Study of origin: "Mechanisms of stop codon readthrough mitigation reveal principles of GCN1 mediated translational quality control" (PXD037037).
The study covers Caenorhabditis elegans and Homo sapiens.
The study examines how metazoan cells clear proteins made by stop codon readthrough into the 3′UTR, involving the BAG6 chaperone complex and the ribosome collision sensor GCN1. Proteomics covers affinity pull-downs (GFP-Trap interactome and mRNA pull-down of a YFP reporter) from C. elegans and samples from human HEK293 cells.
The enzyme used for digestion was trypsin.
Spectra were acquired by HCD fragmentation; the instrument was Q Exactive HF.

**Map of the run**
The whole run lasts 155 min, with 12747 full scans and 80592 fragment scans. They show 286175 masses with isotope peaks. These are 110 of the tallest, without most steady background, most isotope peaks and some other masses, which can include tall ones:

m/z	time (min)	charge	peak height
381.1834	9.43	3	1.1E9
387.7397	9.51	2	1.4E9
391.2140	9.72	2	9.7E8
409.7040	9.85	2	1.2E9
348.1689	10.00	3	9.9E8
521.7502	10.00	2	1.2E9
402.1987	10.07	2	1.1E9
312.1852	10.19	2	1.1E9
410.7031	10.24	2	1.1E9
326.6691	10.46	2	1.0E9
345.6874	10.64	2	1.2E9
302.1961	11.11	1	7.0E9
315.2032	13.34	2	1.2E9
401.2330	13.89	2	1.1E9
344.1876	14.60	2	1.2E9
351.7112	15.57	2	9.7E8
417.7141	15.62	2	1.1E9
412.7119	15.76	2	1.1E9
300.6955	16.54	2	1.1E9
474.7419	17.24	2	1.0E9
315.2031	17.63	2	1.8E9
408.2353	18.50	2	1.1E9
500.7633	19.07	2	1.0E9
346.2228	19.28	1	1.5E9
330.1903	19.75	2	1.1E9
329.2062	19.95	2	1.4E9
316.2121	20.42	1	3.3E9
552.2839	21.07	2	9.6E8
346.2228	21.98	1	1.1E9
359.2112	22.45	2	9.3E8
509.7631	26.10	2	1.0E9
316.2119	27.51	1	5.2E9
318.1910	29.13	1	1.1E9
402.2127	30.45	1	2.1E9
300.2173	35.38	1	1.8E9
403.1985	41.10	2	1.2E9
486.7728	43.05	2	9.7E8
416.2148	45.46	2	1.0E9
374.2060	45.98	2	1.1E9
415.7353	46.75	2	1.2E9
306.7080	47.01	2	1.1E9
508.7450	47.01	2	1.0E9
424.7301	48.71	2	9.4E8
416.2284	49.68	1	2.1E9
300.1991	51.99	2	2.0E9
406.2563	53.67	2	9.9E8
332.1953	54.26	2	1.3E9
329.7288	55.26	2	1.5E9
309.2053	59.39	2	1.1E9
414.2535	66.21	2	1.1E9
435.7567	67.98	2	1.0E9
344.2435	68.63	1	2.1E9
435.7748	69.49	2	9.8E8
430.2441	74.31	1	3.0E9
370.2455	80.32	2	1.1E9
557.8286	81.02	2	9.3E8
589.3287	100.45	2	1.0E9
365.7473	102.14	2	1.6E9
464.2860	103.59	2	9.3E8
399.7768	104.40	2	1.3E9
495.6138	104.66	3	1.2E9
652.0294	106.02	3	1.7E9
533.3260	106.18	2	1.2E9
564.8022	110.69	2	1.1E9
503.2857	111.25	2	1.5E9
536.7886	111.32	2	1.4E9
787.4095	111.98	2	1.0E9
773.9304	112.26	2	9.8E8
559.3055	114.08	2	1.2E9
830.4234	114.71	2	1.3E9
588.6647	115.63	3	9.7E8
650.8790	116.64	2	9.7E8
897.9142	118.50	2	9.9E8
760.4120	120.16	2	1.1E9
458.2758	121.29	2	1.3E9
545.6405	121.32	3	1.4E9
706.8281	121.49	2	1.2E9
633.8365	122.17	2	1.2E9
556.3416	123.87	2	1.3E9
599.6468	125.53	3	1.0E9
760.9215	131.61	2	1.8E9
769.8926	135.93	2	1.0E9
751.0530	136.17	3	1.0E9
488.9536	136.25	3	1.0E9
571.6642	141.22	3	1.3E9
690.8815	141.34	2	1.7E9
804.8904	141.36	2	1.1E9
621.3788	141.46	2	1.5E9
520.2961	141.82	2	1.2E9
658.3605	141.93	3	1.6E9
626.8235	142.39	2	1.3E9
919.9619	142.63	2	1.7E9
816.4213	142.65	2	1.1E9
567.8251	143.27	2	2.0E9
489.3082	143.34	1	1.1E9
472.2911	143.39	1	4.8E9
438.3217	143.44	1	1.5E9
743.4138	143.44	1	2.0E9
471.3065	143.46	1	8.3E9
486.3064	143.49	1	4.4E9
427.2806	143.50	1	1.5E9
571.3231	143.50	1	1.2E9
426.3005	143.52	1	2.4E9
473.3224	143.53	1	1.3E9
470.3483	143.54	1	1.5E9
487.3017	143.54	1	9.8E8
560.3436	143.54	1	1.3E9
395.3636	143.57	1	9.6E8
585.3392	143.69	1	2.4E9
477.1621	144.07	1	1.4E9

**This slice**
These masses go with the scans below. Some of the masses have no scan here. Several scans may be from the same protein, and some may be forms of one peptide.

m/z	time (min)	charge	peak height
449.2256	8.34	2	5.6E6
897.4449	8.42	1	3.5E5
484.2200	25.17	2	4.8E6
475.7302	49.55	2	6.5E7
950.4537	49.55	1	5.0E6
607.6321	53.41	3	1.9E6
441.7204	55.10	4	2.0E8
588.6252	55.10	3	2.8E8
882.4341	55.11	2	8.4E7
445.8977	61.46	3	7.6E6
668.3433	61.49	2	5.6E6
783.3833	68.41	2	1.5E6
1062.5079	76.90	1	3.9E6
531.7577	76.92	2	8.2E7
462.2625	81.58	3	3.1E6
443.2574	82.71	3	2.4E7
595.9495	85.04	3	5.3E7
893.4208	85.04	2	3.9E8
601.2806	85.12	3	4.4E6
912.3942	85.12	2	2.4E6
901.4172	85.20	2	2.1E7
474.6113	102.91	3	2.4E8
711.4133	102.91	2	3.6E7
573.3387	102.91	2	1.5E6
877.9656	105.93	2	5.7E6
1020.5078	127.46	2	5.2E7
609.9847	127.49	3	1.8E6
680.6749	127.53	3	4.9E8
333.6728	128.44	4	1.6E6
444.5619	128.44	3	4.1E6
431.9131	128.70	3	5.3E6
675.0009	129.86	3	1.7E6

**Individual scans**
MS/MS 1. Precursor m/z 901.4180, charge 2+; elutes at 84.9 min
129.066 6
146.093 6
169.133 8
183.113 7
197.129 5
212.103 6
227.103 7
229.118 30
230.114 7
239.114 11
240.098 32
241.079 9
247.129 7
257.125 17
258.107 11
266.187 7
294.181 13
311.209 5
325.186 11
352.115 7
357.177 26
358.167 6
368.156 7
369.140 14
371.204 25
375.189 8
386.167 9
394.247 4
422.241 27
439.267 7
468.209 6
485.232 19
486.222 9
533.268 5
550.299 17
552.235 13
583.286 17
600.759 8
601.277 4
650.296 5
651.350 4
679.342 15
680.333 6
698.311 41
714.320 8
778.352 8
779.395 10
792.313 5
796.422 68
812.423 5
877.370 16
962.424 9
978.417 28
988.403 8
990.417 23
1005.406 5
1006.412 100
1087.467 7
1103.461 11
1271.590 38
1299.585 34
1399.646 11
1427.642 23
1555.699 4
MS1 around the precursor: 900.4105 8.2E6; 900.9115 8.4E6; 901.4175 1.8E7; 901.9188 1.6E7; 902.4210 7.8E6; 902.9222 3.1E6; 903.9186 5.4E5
Rank 1: no peptide assigned

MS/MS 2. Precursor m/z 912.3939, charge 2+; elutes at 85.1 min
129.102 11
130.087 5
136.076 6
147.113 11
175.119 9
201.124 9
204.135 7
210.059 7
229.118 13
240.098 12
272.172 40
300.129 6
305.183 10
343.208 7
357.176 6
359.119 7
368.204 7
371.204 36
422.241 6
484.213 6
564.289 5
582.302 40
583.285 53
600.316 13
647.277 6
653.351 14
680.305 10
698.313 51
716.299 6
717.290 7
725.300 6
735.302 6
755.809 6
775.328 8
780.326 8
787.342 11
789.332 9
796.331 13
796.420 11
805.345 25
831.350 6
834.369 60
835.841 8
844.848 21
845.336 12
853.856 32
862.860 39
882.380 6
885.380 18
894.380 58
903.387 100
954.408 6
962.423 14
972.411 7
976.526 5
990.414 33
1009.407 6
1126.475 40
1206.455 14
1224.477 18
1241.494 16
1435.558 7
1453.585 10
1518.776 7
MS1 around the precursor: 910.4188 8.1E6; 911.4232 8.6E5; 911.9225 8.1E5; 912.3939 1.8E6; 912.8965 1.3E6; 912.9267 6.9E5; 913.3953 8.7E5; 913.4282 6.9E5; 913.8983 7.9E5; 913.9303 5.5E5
Rank 1: unknown

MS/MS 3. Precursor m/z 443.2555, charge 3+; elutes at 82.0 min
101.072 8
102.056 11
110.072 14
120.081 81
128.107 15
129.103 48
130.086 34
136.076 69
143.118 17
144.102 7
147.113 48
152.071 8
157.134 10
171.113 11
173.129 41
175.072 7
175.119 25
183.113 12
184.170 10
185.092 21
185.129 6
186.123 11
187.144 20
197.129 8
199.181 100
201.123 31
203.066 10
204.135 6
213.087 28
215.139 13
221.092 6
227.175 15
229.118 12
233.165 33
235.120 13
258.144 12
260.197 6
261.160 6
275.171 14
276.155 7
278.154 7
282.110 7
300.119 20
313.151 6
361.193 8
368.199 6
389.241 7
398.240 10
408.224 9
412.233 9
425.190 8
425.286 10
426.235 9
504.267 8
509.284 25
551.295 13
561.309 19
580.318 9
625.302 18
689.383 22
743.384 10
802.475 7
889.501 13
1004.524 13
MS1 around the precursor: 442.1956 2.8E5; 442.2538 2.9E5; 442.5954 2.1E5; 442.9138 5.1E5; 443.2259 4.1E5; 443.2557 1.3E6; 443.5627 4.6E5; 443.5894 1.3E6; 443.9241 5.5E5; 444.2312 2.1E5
Rank 1: LIPDSIGKDIEK
ID confidence: almost certain
Competing matches: none close
Peak assignments: y1 147.113; y2 276.155; y3 389.241; y4 504.267; y6 689.383; y7 802.475; y8 889.501; y9 1004.524; y10^2 551.295; b2 227.175; y1-H2O 129.103; y1-NH3 130.086; y2-H2O 258.144; a2 199.181; int PDS-H2O 282.110; int PDS 300.119; E immonium 102.056

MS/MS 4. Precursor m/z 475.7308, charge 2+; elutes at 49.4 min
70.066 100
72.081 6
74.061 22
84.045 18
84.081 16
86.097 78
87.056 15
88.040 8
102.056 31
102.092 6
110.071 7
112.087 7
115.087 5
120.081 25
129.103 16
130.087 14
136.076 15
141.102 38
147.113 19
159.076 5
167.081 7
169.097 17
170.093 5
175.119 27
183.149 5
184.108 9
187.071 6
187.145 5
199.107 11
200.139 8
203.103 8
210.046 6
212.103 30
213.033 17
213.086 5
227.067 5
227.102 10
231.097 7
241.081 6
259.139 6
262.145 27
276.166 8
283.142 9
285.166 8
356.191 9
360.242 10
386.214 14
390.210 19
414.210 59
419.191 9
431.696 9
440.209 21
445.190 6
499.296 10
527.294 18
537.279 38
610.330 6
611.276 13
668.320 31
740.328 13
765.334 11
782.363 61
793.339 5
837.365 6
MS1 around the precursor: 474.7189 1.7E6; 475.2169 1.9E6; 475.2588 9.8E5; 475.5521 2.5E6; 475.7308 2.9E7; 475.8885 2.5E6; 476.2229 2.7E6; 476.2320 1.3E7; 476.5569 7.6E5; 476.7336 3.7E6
Rank 1: APNMFNTR
ID confidence: almost certain
Competing matches: none close
Peak assignments: y1 175.119; y2 276.166; y3 390.210; y4 537.279; y5 668.320; y6 782.363; y7^2 440.209; b2 169.097; b3 283.142; y2-NH3 259.139; y6-NH3 765.334; y7-NH3^2 431.696; a2 141.102; P immonium 70.066; T immonium 74.061; N immonium 87.056; R-NH3 immonium 112.087; F immonium 120.081

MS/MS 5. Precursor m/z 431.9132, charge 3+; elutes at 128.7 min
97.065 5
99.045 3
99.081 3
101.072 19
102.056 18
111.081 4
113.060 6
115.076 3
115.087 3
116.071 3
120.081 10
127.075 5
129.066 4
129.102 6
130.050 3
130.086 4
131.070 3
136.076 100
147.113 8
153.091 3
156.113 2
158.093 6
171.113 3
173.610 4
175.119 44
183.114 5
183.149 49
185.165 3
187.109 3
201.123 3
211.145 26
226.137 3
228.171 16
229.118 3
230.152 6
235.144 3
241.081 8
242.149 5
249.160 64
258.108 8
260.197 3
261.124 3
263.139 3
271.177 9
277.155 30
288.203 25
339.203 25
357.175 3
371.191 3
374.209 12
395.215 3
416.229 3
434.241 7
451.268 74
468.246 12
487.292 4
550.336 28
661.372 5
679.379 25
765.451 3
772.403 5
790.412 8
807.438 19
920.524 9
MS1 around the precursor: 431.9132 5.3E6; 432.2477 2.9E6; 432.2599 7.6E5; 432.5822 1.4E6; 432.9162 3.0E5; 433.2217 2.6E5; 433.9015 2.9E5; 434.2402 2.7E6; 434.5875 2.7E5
Rank 1: LYPLQEVYIR
ID confidence: almost certain
Competing matches: none close
Peak assignments: y1 175.119; y2 288.203; y3 451.268; y3^2 226.137; y4 550.336; y5 679.379; y6 807.438; y7 920.524; b2 277.155; b3 374.209; b4 487.292; y1-NH3 158.093; y2-NH3 271.177; y3-NH3 434.241; y5-H2O 661.372; y6-NH3 790.412; y6-H2O^2 395.215; a2 249.160; int PL-CO 183.149; int EV-CO 201.123; int PL 211.145; int EV 229.118; int VY-CO 235.144; int LQ 242.149; int QE 258.108; int YP 261.124; int VY 263.139; int PLQ 339.203; int QEV 357.175; int LQE 371.191; int PLQE 468.246; Q immonium 101.072; E immonium 102.056; Y immonium 136.076

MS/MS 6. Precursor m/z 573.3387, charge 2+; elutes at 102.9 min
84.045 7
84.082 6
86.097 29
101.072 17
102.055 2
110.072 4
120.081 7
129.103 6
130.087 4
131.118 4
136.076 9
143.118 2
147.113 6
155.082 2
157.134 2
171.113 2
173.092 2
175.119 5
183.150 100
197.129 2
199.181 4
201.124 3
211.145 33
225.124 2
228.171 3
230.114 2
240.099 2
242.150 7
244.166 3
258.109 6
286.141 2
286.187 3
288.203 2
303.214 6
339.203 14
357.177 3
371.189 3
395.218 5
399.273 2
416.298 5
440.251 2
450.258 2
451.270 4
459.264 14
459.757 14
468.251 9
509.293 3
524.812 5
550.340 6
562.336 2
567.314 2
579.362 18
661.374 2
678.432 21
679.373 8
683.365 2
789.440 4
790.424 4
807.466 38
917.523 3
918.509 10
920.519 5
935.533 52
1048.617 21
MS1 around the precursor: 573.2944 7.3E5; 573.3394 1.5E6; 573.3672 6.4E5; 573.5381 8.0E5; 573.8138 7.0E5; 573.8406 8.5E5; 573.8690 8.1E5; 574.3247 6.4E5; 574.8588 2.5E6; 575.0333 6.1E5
Rank 1: PLQEVYIRK
ID confidence: almost certain
Competing matches: none close
Peak assignments: y1 147.113; y2 303.214; y3 416.298; y4 579.362; y5 678.432; y7 935.533; y8 1048.617; y8^2 524.812; b2 211.145; b3 339.203; b4 468.251; b5 567.314; y1-H2O 129.103; y1-NH3 130.087; y2-NH3 286.187; y3-NH3 399.273; y4-NH3 562.336; y7-H2O 917.523; y7-NH3 918.509; y7-H2O^2 459.264; y7-NH3^2 459.757; a2 183.150; a4 440.251; int QE-CO 230.114; int QE-H2O 240.099; int LQ 242.150; int QE 258.109; int QEV 357.177; E-H2O immonium 84.045; K-NH3 immonium 84.082; L/I immonium 86.097; Q immonium 101.072; E immonium 102.055; Y immonium 136.076

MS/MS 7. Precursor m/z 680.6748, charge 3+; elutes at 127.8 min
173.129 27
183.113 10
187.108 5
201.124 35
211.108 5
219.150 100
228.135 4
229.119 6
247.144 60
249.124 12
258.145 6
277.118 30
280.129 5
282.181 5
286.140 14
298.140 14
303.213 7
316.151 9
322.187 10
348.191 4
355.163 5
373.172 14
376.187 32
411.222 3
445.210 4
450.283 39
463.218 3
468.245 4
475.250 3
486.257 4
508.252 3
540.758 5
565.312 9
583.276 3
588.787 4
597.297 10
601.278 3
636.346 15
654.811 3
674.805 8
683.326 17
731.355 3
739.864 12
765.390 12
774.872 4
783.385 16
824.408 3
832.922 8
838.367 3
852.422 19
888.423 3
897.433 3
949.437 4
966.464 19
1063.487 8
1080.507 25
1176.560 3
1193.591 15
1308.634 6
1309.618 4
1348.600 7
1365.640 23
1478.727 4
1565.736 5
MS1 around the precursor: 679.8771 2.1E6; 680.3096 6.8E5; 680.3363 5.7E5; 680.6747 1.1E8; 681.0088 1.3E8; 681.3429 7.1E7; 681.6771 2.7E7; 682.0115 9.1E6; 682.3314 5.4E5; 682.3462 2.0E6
Rank 1: VFEVSLGDLNNSEADFRK
ID confidence: almost certain
Competing matches: none close
Peak assignments: y2 303.213; y3 450.283; y4 565.312; y5 636.346; y6 765.390; y7 852.422; y8 966.464; y9 1080.507; y9^2 540.758; y10 1193.591; y10^2 597.297; y11 1308.634; y11^2 654.811; y12 1365.640; y12^2 683.326; y13 1478.727; y13^2 739.864; y14^2 783.385; y15^2 832.922; y16^2 897.433; b2 247.144; b3 376.187; b4 475.250; y8-NH3 949.437; y9-NH3 1063.487; y10-NH3 1176.560; y10-NH3^2 588.787; y12-NH3 1348.600; y12-NH3^2 674.805; y13-NH3^2 731.355; y14-NH3^2 774.872; y15-NH3^2 824.408; y16-H2O^2 888.423; a2 219.150; a3 348.191; int SL-CO 173.129; int SL-H2O 183.113; int VS 187.108; int SL 201.124; int EV-H2O 211.108; int LN 228.135; int EV 229.119; int FE-CO 249.124; int SLG 258.145; int FE 277.118; int LGD 286.140; int EVS-H2O 298.140; int EVS 316.151; int SLGD 373.172; int FEVS 463.218

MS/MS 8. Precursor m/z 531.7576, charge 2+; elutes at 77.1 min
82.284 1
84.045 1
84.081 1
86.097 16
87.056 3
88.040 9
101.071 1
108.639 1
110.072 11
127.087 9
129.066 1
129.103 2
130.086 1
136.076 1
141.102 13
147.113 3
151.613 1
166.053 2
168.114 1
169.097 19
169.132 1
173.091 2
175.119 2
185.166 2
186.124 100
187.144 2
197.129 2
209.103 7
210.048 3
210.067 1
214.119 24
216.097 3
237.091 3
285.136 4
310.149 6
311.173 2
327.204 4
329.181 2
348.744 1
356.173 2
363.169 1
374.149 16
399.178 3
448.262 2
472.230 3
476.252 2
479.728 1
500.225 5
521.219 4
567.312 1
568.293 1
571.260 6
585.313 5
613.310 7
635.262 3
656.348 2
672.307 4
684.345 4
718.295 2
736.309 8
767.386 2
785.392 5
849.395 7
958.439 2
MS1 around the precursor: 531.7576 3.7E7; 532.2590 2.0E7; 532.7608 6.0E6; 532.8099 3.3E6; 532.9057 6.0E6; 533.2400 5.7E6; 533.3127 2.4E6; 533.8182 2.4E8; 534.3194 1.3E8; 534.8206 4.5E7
Rank 1: NVLTNFHAM(+15.99)
ID confidence: almost certain
Competing matches: none close
Peak assignments: y1 166.053; y2 237.091; y3 374.149; y4 521.219; y5 635.262; y6 736.309; y7 849.395; b2 214.119; b3 327.204; y2-CH4SO 173.091; y3-CH4SO 310.149; y5-CH4SO 571.260; y6-CH4SO 672.307; y6-H2O 718.295; y7-CH4SO 785.392; a1 87.056; a2 186.124; int HA 209.103; int TN 216.097; int FH 285.136; int LTN-H2O 311.173; int LTN 329.181; int FHA 356.173; int TNF 363.169; int NFH 399.178; int LTNF 476.252; int TNFH 500.225; L/I immonium 86.097; H immonium 110.072

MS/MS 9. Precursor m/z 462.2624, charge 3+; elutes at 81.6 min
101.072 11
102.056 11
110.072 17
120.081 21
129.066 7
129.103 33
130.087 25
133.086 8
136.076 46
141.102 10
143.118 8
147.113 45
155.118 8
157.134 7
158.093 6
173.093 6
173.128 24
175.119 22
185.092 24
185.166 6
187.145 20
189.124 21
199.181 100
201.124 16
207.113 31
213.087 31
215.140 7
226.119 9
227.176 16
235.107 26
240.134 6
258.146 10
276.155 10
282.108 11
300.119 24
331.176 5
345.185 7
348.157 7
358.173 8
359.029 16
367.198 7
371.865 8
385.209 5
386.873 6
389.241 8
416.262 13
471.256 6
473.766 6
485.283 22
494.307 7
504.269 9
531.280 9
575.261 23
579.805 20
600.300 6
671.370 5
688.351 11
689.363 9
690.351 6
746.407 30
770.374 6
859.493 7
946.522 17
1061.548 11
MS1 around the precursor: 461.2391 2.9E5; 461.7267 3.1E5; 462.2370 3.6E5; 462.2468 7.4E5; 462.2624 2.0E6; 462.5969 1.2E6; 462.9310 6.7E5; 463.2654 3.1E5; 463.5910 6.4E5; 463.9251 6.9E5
Relative to scan 3, this peptide measures about 57.02 Da heavier. The peaks in common include scan 3's b2, y1, y2, y3 and y4. Moved by the same mass, divided by the ion's charge: scan 3's y6 to 746.407, y7 to 859.493, y8 to 946.522, y9 to 1061.548, y10^2 to 579.805.
Rank 1: LIPDSIGK(+57.02)DIEK
ID confidence: more likely than not
Competing matches: none close
Peak assignments: y1 147.113; y2 276.155; y3 389.241; y4 504.269; y6 746.407; y7 859.493; y8 946.522; y8^2 473.766; y9 1061.548; y9^2 531.280; y10^2 579.805; y10^3 386.873; b2 227.176; y1-H2O 129.103; y1-NH3 130.087; y2-H2O 258.146; y5-H2O 671.370; a2 199.181; int PDS-H2O 282.108; int PDS 300.119; int GK(+57.02)D 358.173; int IGK(+57.02)D 471.256; E immonium 102.056

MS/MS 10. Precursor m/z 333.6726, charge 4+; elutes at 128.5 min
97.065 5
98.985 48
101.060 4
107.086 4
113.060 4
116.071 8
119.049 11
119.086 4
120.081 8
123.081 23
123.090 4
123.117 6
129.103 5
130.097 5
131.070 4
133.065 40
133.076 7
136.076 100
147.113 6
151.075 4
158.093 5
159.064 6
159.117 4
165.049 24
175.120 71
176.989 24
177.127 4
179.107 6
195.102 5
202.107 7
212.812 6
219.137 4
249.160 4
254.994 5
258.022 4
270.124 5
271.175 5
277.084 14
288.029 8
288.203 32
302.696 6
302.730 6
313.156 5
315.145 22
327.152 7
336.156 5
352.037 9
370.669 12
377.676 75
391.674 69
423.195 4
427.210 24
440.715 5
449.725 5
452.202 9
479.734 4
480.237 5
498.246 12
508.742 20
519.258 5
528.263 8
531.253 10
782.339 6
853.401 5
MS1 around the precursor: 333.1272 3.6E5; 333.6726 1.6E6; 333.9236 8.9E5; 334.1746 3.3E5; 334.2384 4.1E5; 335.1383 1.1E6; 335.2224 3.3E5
Rank 1: LYPLQEVYIR and a calcium ion in place of two protons (+37.947 Da), position not fixed by the fragments
ID confidence: highly likely
Competing matches: none close
Peak assignments: y1 175.120; y2 288.203; y6^2 423.195; y7^2 479.734; y8^2 528.263; b6 782.339; y1-NH3 158.093; y2-NH3 271.175; y8-H2O^2 519.258; a2 249.160; Y immonium 136.076; y7^2 isotope 480.237

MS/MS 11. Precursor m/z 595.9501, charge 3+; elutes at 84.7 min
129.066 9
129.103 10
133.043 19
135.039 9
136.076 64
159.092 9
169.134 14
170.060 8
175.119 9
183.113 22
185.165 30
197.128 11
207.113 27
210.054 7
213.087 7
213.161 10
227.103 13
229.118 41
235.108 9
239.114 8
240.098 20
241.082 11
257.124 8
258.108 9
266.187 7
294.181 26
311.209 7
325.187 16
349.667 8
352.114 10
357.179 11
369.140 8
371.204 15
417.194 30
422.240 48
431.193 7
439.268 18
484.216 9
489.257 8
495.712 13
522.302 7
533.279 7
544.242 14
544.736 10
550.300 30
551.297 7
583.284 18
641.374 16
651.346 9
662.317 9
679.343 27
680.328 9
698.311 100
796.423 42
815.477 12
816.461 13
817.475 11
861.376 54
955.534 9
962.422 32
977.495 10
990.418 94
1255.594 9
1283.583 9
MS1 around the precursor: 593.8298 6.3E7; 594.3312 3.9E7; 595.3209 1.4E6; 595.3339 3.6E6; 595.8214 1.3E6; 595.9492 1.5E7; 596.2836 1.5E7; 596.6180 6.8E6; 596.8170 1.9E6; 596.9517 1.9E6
Rank 1: VDRPDDYEPPVQQEV
ID confidence: almost certain
Competing matches: none close
Peak assignments: y7 796.423; b3 371.204; b5 583.284; b6 698.311; b7 861.376; b7^2 431.193; b8 990.418; b8^2 495.712; b9^2 544.242; b11 1283.583; y2-H2O 229.118; y3-H2O 357.179; a8 962.422; a11 1255.594; int PV-CO 169.134; int PV 197.128; int PD 213.087; int EP 227.103; int QE-H2O 240.098; int QQ 257.124; int QE 258.108; int PPV 294.181; int PVQ 325.187; int PPVQ 422.240; int DRPD 484.216; int PPVQQ 550.300; int PPVQQE 679.343; Y immonium 136.076

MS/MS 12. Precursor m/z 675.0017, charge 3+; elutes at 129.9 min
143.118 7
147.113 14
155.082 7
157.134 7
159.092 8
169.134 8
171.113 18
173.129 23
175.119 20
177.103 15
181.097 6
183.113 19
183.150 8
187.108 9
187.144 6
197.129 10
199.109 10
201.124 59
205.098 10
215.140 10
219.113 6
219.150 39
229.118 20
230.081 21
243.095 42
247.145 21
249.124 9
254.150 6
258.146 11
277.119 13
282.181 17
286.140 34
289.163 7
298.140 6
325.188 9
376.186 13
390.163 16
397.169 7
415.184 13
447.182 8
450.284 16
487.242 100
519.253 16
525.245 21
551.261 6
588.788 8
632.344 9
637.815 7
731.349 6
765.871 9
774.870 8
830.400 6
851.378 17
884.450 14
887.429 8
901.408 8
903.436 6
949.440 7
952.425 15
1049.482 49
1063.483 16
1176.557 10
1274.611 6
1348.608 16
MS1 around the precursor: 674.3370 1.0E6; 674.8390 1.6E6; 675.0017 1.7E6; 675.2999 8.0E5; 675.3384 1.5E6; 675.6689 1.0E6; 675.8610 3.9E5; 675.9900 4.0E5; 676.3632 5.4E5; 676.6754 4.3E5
Rank 1: VFEVSLGDLNN(-17.03)SEADFRK
ID confidence: about even
Competing matches: VFEVSLGDLN(-17.03)NSEADFRK - less likely
Too few site-determining ions to place the modification firmly.
Peak assignments, assuming the first: y1 147.113; y3 450.284; y8 949.440; y9 1063.483; y10 1176.557; y10^2 588.788; y12 1348.608; y13^2 731.349; y14^2 774.870; b2 247.145; b3 376.186; y14-H2O^2 765.871; a2 219.150

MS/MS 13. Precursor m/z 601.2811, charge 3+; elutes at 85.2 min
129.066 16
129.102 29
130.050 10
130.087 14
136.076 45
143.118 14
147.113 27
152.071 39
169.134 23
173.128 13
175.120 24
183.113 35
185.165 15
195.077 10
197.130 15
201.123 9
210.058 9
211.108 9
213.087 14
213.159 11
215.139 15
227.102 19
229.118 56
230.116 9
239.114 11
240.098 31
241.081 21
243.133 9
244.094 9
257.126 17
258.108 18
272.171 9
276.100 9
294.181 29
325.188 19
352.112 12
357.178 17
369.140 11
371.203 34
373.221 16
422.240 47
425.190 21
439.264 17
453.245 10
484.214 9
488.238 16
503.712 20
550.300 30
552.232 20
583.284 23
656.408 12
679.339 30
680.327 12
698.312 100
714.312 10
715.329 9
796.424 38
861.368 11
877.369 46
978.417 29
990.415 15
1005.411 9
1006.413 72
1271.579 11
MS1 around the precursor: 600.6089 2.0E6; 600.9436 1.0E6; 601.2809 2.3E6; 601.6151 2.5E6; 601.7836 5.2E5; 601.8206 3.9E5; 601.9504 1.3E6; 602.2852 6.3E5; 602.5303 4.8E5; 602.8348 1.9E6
Rank 1: no reliable match

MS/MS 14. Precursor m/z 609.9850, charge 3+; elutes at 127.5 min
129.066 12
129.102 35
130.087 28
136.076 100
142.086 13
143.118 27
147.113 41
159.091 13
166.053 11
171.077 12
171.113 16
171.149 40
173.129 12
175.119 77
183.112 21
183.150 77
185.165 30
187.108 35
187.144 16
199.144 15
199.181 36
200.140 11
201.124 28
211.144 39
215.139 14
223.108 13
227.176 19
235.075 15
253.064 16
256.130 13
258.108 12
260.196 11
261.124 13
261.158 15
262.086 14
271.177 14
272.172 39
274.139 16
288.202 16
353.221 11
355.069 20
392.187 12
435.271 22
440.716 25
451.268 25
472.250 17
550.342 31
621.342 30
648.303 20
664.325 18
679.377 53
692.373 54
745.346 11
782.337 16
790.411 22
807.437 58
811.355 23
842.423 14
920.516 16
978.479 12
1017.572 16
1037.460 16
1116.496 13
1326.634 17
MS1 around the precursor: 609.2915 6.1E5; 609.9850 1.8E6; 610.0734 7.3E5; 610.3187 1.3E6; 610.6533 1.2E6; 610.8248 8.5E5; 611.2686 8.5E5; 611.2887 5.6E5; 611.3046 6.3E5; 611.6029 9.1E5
Compared with scan 5, the neutral mass is about 534.22 Da heavier. Shared peaks include that scan's y1, y2, y3, y5, y6 and y7.
Rank 1: TC(+57.02)SK(+58.01)LYPLQEVYIR
ID confidence: more likely than not
Competing matches: none close
Peak assignments: y1 175.119; y2 288.202; y3 451.268; y5 679.377; y6 807.437; y7 920.516; y8 1017.572; b2 262.086; b5 648.303; y2-NH3 271.177; y6-NH3 790.411; Y immonium 136.076

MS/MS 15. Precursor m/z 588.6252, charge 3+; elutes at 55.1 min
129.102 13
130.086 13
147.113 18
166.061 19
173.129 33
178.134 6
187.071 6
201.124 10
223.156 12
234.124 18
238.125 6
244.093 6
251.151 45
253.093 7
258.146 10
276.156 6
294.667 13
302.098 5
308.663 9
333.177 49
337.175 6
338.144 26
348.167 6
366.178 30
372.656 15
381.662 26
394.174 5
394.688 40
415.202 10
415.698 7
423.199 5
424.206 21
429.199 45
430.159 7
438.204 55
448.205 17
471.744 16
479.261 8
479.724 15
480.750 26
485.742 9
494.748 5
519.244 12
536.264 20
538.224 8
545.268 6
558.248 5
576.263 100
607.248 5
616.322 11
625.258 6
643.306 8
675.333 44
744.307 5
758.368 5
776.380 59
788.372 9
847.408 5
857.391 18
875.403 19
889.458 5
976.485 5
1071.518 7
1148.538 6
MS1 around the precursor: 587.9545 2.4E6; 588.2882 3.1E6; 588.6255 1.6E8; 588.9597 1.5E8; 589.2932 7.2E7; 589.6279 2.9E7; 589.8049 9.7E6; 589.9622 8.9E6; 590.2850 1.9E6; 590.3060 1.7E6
Rank 1: LHDLHGDSITVGADGEK
ID confidence: almost certain
Competing matches: none close
Peak assignments: y1 147.113; y2 276.156; y3 333.177; y4 448.205; y5 519.244; y6 576.263; y7 675.333; y8 776.380; y9 889.458; y12 1148.538; y13^2 643.306; b2 251.151; b3 366.178; b4 479.261; b5 616.322; b5^2 308.663; b6^2 337.175; b7 788.372; b7^2 394.688; b8 875.403; b8^2 438.204; b9^2 494.748; b10^2 545.268; y1-H2O 129.102; y1-NH3 130.086; y2-H2O 258.146; y6-H2O 558.248; y8-H2O 758.368; b3-H2O 348.167; b8-H2O 857.391; b8-H2O^2 429.199; b9-H2O^2 485.742; b10-H2O 1071.518; b10-H2O^2 536.264; a2 223.156; a8 847.408; int SI-CO 173.129; int AD 187.071; int SI 201.124; int GAD 244.093; int HD 253.093; int DGE 302.098; int DLHG 423.199

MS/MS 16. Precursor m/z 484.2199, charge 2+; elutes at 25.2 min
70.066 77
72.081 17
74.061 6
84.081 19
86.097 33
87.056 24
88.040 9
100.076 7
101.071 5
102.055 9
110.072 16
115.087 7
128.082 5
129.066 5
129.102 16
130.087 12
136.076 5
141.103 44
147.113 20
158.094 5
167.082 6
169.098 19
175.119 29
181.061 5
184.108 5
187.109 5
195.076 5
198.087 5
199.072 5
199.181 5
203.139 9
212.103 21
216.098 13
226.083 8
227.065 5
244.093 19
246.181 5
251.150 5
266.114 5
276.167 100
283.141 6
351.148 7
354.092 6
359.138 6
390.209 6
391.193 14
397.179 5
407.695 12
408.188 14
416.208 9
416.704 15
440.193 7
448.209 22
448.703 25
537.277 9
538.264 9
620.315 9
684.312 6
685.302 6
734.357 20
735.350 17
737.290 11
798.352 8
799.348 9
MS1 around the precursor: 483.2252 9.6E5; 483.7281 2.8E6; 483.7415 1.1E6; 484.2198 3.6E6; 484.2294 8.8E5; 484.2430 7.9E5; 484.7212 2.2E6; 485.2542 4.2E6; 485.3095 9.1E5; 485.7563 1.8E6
Relative to scan 4, this peptide measures about 16.98 Da heavier. The peaks in common include that scan's b2, b3, y1 and y2. Moved by the same mass, divided by the ion's charge: that scan's y5 to 685.302, y6 to 799.348, y7^2 to 448.703.
Rank 1: APNM(+15.99)FN(+0.98)TR
ID confidence: almost certain
Competing matches: none close
Peak assignments: y1 175.119; y2 276.167; y3 391.193; y4 538.264; y5 685.302; y6 799.348; y7^2 448.703; b2 169.098; b3 283.141; y1-NH3 158.094; y6-CH4SO 735.350; y7-CH4SO^2 416.704; y7-NH3^2 440.193; b3-NH3 266.114; a2 141.103; int PN-CO 184.108; int PN 212.103; int PNM(+15.99) 359.138; P immonium 70.066; T immonium 74.061; N immonium 87.056

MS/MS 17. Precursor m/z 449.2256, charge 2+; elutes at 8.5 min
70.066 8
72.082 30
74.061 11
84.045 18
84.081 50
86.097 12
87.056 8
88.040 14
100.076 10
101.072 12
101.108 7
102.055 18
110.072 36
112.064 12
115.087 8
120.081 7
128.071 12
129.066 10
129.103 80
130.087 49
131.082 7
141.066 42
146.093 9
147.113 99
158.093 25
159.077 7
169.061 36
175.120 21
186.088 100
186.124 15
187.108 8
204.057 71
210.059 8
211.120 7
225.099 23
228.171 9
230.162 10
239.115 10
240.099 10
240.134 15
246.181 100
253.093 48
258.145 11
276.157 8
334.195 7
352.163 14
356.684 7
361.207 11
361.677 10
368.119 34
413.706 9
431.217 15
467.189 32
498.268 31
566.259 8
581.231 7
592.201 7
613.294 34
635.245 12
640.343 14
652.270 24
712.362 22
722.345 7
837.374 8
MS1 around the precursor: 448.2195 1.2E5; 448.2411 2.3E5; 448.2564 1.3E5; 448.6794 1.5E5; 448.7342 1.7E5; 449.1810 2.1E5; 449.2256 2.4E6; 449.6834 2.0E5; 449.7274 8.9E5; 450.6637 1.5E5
Rank 1: ANVDHDVK
ID confidence: almost certain
Competing matches: none close
Peak assignments: y1 147.113; y2 246.181; y3 361.207; y4 498.268; y5 613.294; y6 712.362; y6^2 356.684; y7^2 413.706; b2 186.088; b6 652.270; y1-H2O 129.103; y1-NH3 130.087; y2-H2O 228.171; b2-NH3 169.061; b6-NH3 635.245; a2 158.093; int DH-CO 225.099; int DH 253.093; int VDH 352.163; int DHD 368.119; int VDHD 467.189; V immonium 72.082; K-NH3 immonium 84.081; N immonium 87.056; D immonium 88.040; K immonium 101.108; H immonium 110.072

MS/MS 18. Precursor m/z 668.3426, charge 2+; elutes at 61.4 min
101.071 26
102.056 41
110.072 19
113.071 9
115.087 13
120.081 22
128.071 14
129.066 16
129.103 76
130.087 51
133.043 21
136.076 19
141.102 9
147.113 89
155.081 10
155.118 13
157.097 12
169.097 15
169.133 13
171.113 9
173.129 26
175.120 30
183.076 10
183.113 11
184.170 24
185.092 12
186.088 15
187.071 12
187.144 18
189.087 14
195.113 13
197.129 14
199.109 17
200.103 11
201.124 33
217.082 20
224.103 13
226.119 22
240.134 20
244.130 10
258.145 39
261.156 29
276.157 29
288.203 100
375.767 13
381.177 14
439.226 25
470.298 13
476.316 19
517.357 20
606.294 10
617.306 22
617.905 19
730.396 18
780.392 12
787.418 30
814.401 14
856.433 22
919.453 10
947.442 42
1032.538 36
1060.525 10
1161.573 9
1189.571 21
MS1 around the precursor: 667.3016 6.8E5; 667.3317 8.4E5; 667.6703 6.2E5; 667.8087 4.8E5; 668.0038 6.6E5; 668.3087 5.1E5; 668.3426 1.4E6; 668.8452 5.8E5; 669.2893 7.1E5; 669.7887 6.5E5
Rank 1: IRSEMIGC(+57.02)IEK
ID confidence: almost certain
Competing matches: none close
Peak assignments: y1 147.113; y2 276.157; y5 606.294; b5 617.306; b6 730.396; b7 787.418; b8 947.442; b9 1060.525; b10 1189.571; y1-H2O 129.103; y1-NH3 130.087; y2-H2O 258.145; a8 919.453; a9 1032.538; a10 1161.573; E immonium 102.056; C(cam) immonium 133.043

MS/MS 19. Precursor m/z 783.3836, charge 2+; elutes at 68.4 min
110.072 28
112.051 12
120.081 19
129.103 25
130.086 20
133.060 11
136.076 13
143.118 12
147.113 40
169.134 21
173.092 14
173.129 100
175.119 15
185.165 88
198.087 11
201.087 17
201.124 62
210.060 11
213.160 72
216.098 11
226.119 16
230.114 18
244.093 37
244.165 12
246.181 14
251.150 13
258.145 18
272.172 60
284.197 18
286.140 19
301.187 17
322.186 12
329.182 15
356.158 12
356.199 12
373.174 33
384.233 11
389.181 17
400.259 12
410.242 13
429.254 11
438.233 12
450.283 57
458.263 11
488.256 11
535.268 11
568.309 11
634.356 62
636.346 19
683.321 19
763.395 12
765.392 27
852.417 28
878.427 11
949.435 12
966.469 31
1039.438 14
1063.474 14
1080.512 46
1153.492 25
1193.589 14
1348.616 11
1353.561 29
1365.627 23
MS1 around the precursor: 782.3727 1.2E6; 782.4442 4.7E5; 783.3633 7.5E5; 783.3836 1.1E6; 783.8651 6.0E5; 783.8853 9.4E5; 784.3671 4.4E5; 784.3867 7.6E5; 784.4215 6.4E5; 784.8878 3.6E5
Against scan 7, this peptide measures about 474.25 Da lighter. Recurring here: that scan's y5, y6, y7, y8, y9, y10, y12 and y12^2.
Rank 1: SLGDLNNSEADFRK
ID confidence: almost certain
Competing matches: none close
Peak assignments: y1 147.113; y3 450.283; y5 636.346; y6 765.392; y7 852.417; y8 966.469; y9 1080.512; y10 1193.589; y12 1365.627; y12^2 683.321; b2 201.124; b3 258.145; b4 373.174; y1-H2O 129.103; y1-NH3 130.086; y8-NH3 949.435; y9-NH3 1063.474; y12-NH3 1348.616; a2 173.129; int LGD 286.140; F immonium 120.081

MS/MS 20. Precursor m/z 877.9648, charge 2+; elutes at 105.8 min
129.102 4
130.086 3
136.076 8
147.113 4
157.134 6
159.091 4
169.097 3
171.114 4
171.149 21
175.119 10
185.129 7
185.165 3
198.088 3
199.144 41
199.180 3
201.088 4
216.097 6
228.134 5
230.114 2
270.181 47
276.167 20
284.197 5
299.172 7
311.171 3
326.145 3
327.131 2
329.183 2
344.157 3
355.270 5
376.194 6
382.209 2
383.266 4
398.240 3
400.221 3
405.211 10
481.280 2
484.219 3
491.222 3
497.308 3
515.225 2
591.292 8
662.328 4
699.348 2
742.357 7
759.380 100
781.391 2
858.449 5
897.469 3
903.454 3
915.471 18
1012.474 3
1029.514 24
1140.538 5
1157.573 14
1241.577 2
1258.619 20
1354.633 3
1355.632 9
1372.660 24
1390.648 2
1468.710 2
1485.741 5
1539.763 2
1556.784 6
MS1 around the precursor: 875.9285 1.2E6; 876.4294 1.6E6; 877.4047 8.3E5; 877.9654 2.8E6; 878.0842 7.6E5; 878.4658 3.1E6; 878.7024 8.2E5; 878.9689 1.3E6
Rank 1: unassigned

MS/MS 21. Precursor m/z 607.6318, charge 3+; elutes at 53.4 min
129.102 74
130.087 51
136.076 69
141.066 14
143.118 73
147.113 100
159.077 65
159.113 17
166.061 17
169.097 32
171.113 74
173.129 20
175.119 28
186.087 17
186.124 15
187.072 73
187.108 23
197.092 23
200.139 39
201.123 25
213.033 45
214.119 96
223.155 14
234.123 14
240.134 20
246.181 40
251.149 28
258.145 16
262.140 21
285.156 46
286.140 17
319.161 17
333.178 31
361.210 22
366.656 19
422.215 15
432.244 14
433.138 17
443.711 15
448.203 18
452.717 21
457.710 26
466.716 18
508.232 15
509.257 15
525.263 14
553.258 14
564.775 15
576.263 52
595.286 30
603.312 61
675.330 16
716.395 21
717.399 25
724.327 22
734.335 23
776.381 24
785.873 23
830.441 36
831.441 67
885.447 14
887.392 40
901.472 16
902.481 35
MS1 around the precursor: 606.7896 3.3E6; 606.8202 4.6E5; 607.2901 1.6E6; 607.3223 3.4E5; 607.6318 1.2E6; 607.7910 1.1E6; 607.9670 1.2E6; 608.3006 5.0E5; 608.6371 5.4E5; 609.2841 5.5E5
Compared with scan 15, this peptide measures about 57.02 Da heavier. Recurring here: that scan's b2, y1, y3, y4, y6, y7 and y8. Shifted by that mass, divided by the ion's charge: that scan's b8^2 to 466.716.
Rank 1: LHDLH(+57.02)GDSITVGADGEK
ID confidence: about even
Competing matches: LHDLHGD(+57.02)SITVGADGEK - less likely
Too few site-determining ions to place the modification firmly.
Peak assignments, assuming the first: y1 147.113; y3 333.178; y4 448.203; y6 576.263; y7 675.330; y8 776.381; y15^2 785.873; b2 251.149; b4^2 240.134; b8^2 466.716; y1-H2O 129.102; y1-NH3 130.087; y2-H2O 258.145; b8-H2O^2 457.710; b10-H2O^2 564.775; a2 223.155

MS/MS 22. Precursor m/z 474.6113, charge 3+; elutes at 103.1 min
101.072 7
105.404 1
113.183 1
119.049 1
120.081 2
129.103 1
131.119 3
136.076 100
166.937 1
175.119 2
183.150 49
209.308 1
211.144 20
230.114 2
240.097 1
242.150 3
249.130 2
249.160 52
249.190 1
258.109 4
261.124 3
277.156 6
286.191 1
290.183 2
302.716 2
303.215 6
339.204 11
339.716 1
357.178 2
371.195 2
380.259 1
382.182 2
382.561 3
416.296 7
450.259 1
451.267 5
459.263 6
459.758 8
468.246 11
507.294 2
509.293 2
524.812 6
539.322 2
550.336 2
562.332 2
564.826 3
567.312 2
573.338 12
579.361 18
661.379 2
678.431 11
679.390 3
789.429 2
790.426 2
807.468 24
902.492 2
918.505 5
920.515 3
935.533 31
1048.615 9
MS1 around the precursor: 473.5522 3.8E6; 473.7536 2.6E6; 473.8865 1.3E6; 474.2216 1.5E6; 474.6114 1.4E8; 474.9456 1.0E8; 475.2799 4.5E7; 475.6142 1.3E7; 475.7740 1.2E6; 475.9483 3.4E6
Against scan 5, this peptide measures about 128.09 Da heavier. The peaks in common include scan 5's b2. Shifted by that mass, divided by the ion's charge: that scan's y1 to 303.215 (y2 here), y2 to 416.296 (y3 here), y3 to 579.361 (y4 here), y3^2 to 290.183 (y4^2 here), y4 to 678.431 (y5 here).
Rank 1: LYPLQEVYIRK
ID confidence: almost certain
Competing matches: none close
Peak assignments: y2 303.215; y3 416.296; y4 579.361; y4^2 290.183; y5 678.431; y5^2 339.716; y6 807.468; y7 935.533; y8 1048.615; y8^2 524.812; y9^2 573.338; y9^3 382.561; b2 277.156; y1-H2O 129.103; y2-NH3 286.191; y4-NH3 562.332; y7-NH3 918.505; y7-H2O^2 459.263; y7-NH3^2 459.758; y9-NH3^2 564.826; a2 249.160; int PL-CO 183.150; int PL 211.144; int QE-CO 230.114; int QE-H2O 240.097; int LQ 242.150; int QE 258.109; int YP 261.124; int PLQ 339.204; int QEV 357.178; int LQE 371.195; int PLQE 468.246; int PLQEV 567.312; Q immonium 101.072; Y immonium 136.076

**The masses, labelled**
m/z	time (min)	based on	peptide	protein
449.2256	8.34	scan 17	ANVDHDVK	sup-1
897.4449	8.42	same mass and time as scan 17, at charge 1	ANVDHDVK	sup-1
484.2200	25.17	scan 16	APNM(+15.99)FN(+0.98)TR	rps-3A
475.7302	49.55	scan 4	APNMFNTR	rps-3A
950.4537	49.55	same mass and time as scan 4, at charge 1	APNMFNTR	rps-3A
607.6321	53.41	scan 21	LHDLH(+57.02)GDSITVGADGEK (uncertain)	rps-3A, if the peptide is right
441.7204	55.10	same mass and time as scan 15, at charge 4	LHDLHGDSITVGADGEK	rps-3A
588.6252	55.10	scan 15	LHDLHGDSITVGADGEK	rps-3A
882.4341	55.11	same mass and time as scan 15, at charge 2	LHDLHGDSITVGADGEK	rps-3A
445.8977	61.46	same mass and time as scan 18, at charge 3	IRSEMIGC(+57.02)IEK	rps-3A
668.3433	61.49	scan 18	IRSEMIGC(+57.02)IEK	rps-3A
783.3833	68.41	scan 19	SLGDLNNSEADFRK	rps-3A
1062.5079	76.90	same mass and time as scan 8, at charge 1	NVLTNFHAM(+15.99)	rps-3A
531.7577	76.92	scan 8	NVLTNFHAM(+15.99)	rps-3A
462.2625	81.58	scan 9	LIPDSIGK(+57.02)DIEK (uncertain)	rps-3A (or a close relative), if the peptide is right
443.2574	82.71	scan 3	LIPDSIGKDIEK	rps-3A (or a close relative)
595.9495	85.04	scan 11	VDRPDDYEPPVQQEV	rps-3A
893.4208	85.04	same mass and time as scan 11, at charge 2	VDRPDDYEPPVQQEV	rps-3A
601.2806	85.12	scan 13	unknown	-
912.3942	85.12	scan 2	unknown	-
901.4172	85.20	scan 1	unknown	-
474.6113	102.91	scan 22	LYPLQEVYIRK	rps-3A
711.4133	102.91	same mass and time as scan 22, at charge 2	LYPLQEVYIRK	rps-3A
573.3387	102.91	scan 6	PLQEVYIRK	rps-3A
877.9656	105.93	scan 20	unknown	-
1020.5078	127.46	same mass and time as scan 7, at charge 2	VFEVSLGDLNNSEADFRK	rps-3A
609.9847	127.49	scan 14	TC(+57.02)SK(+58.01)LYPLQEVYIR (uncertain)	rps-3A, if the peptide is right
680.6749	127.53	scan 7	VFEVSLGDLNNSEADFRK	rps-3A
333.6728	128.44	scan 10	LYPLQEVYIR plus a calcium ion in place of two protons (+37.947 Da), site not determined	rps-3A
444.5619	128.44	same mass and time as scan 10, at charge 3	LYPLQEVYIR and a calcium ion in place of two protons (+37.947 Da), position not fixed by the fragments	rps-3A
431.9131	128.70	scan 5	LYPLQEVYIR	rps-3A
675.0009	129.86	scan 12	VFEVSLGDLNN(-17.03)SEADFRK (only a guess)	rps-3A, if the peptide is right

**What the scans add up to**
- Scans 3, 4, 5, 6, 7, 8, 10, 11, 15, 16, 18, 19 and 22: 11 peptides of Small ribosomal subunit protein eS1 (rps-3A, P48154). These scans cover residues 33-40, 64-81, 93-101, 162-172, 186-197, 202-212 and 226-257 of its 257 residues. 1 of the peptides could also come from a close relative. Scans 9, 12, 14 and 21 may belong here too.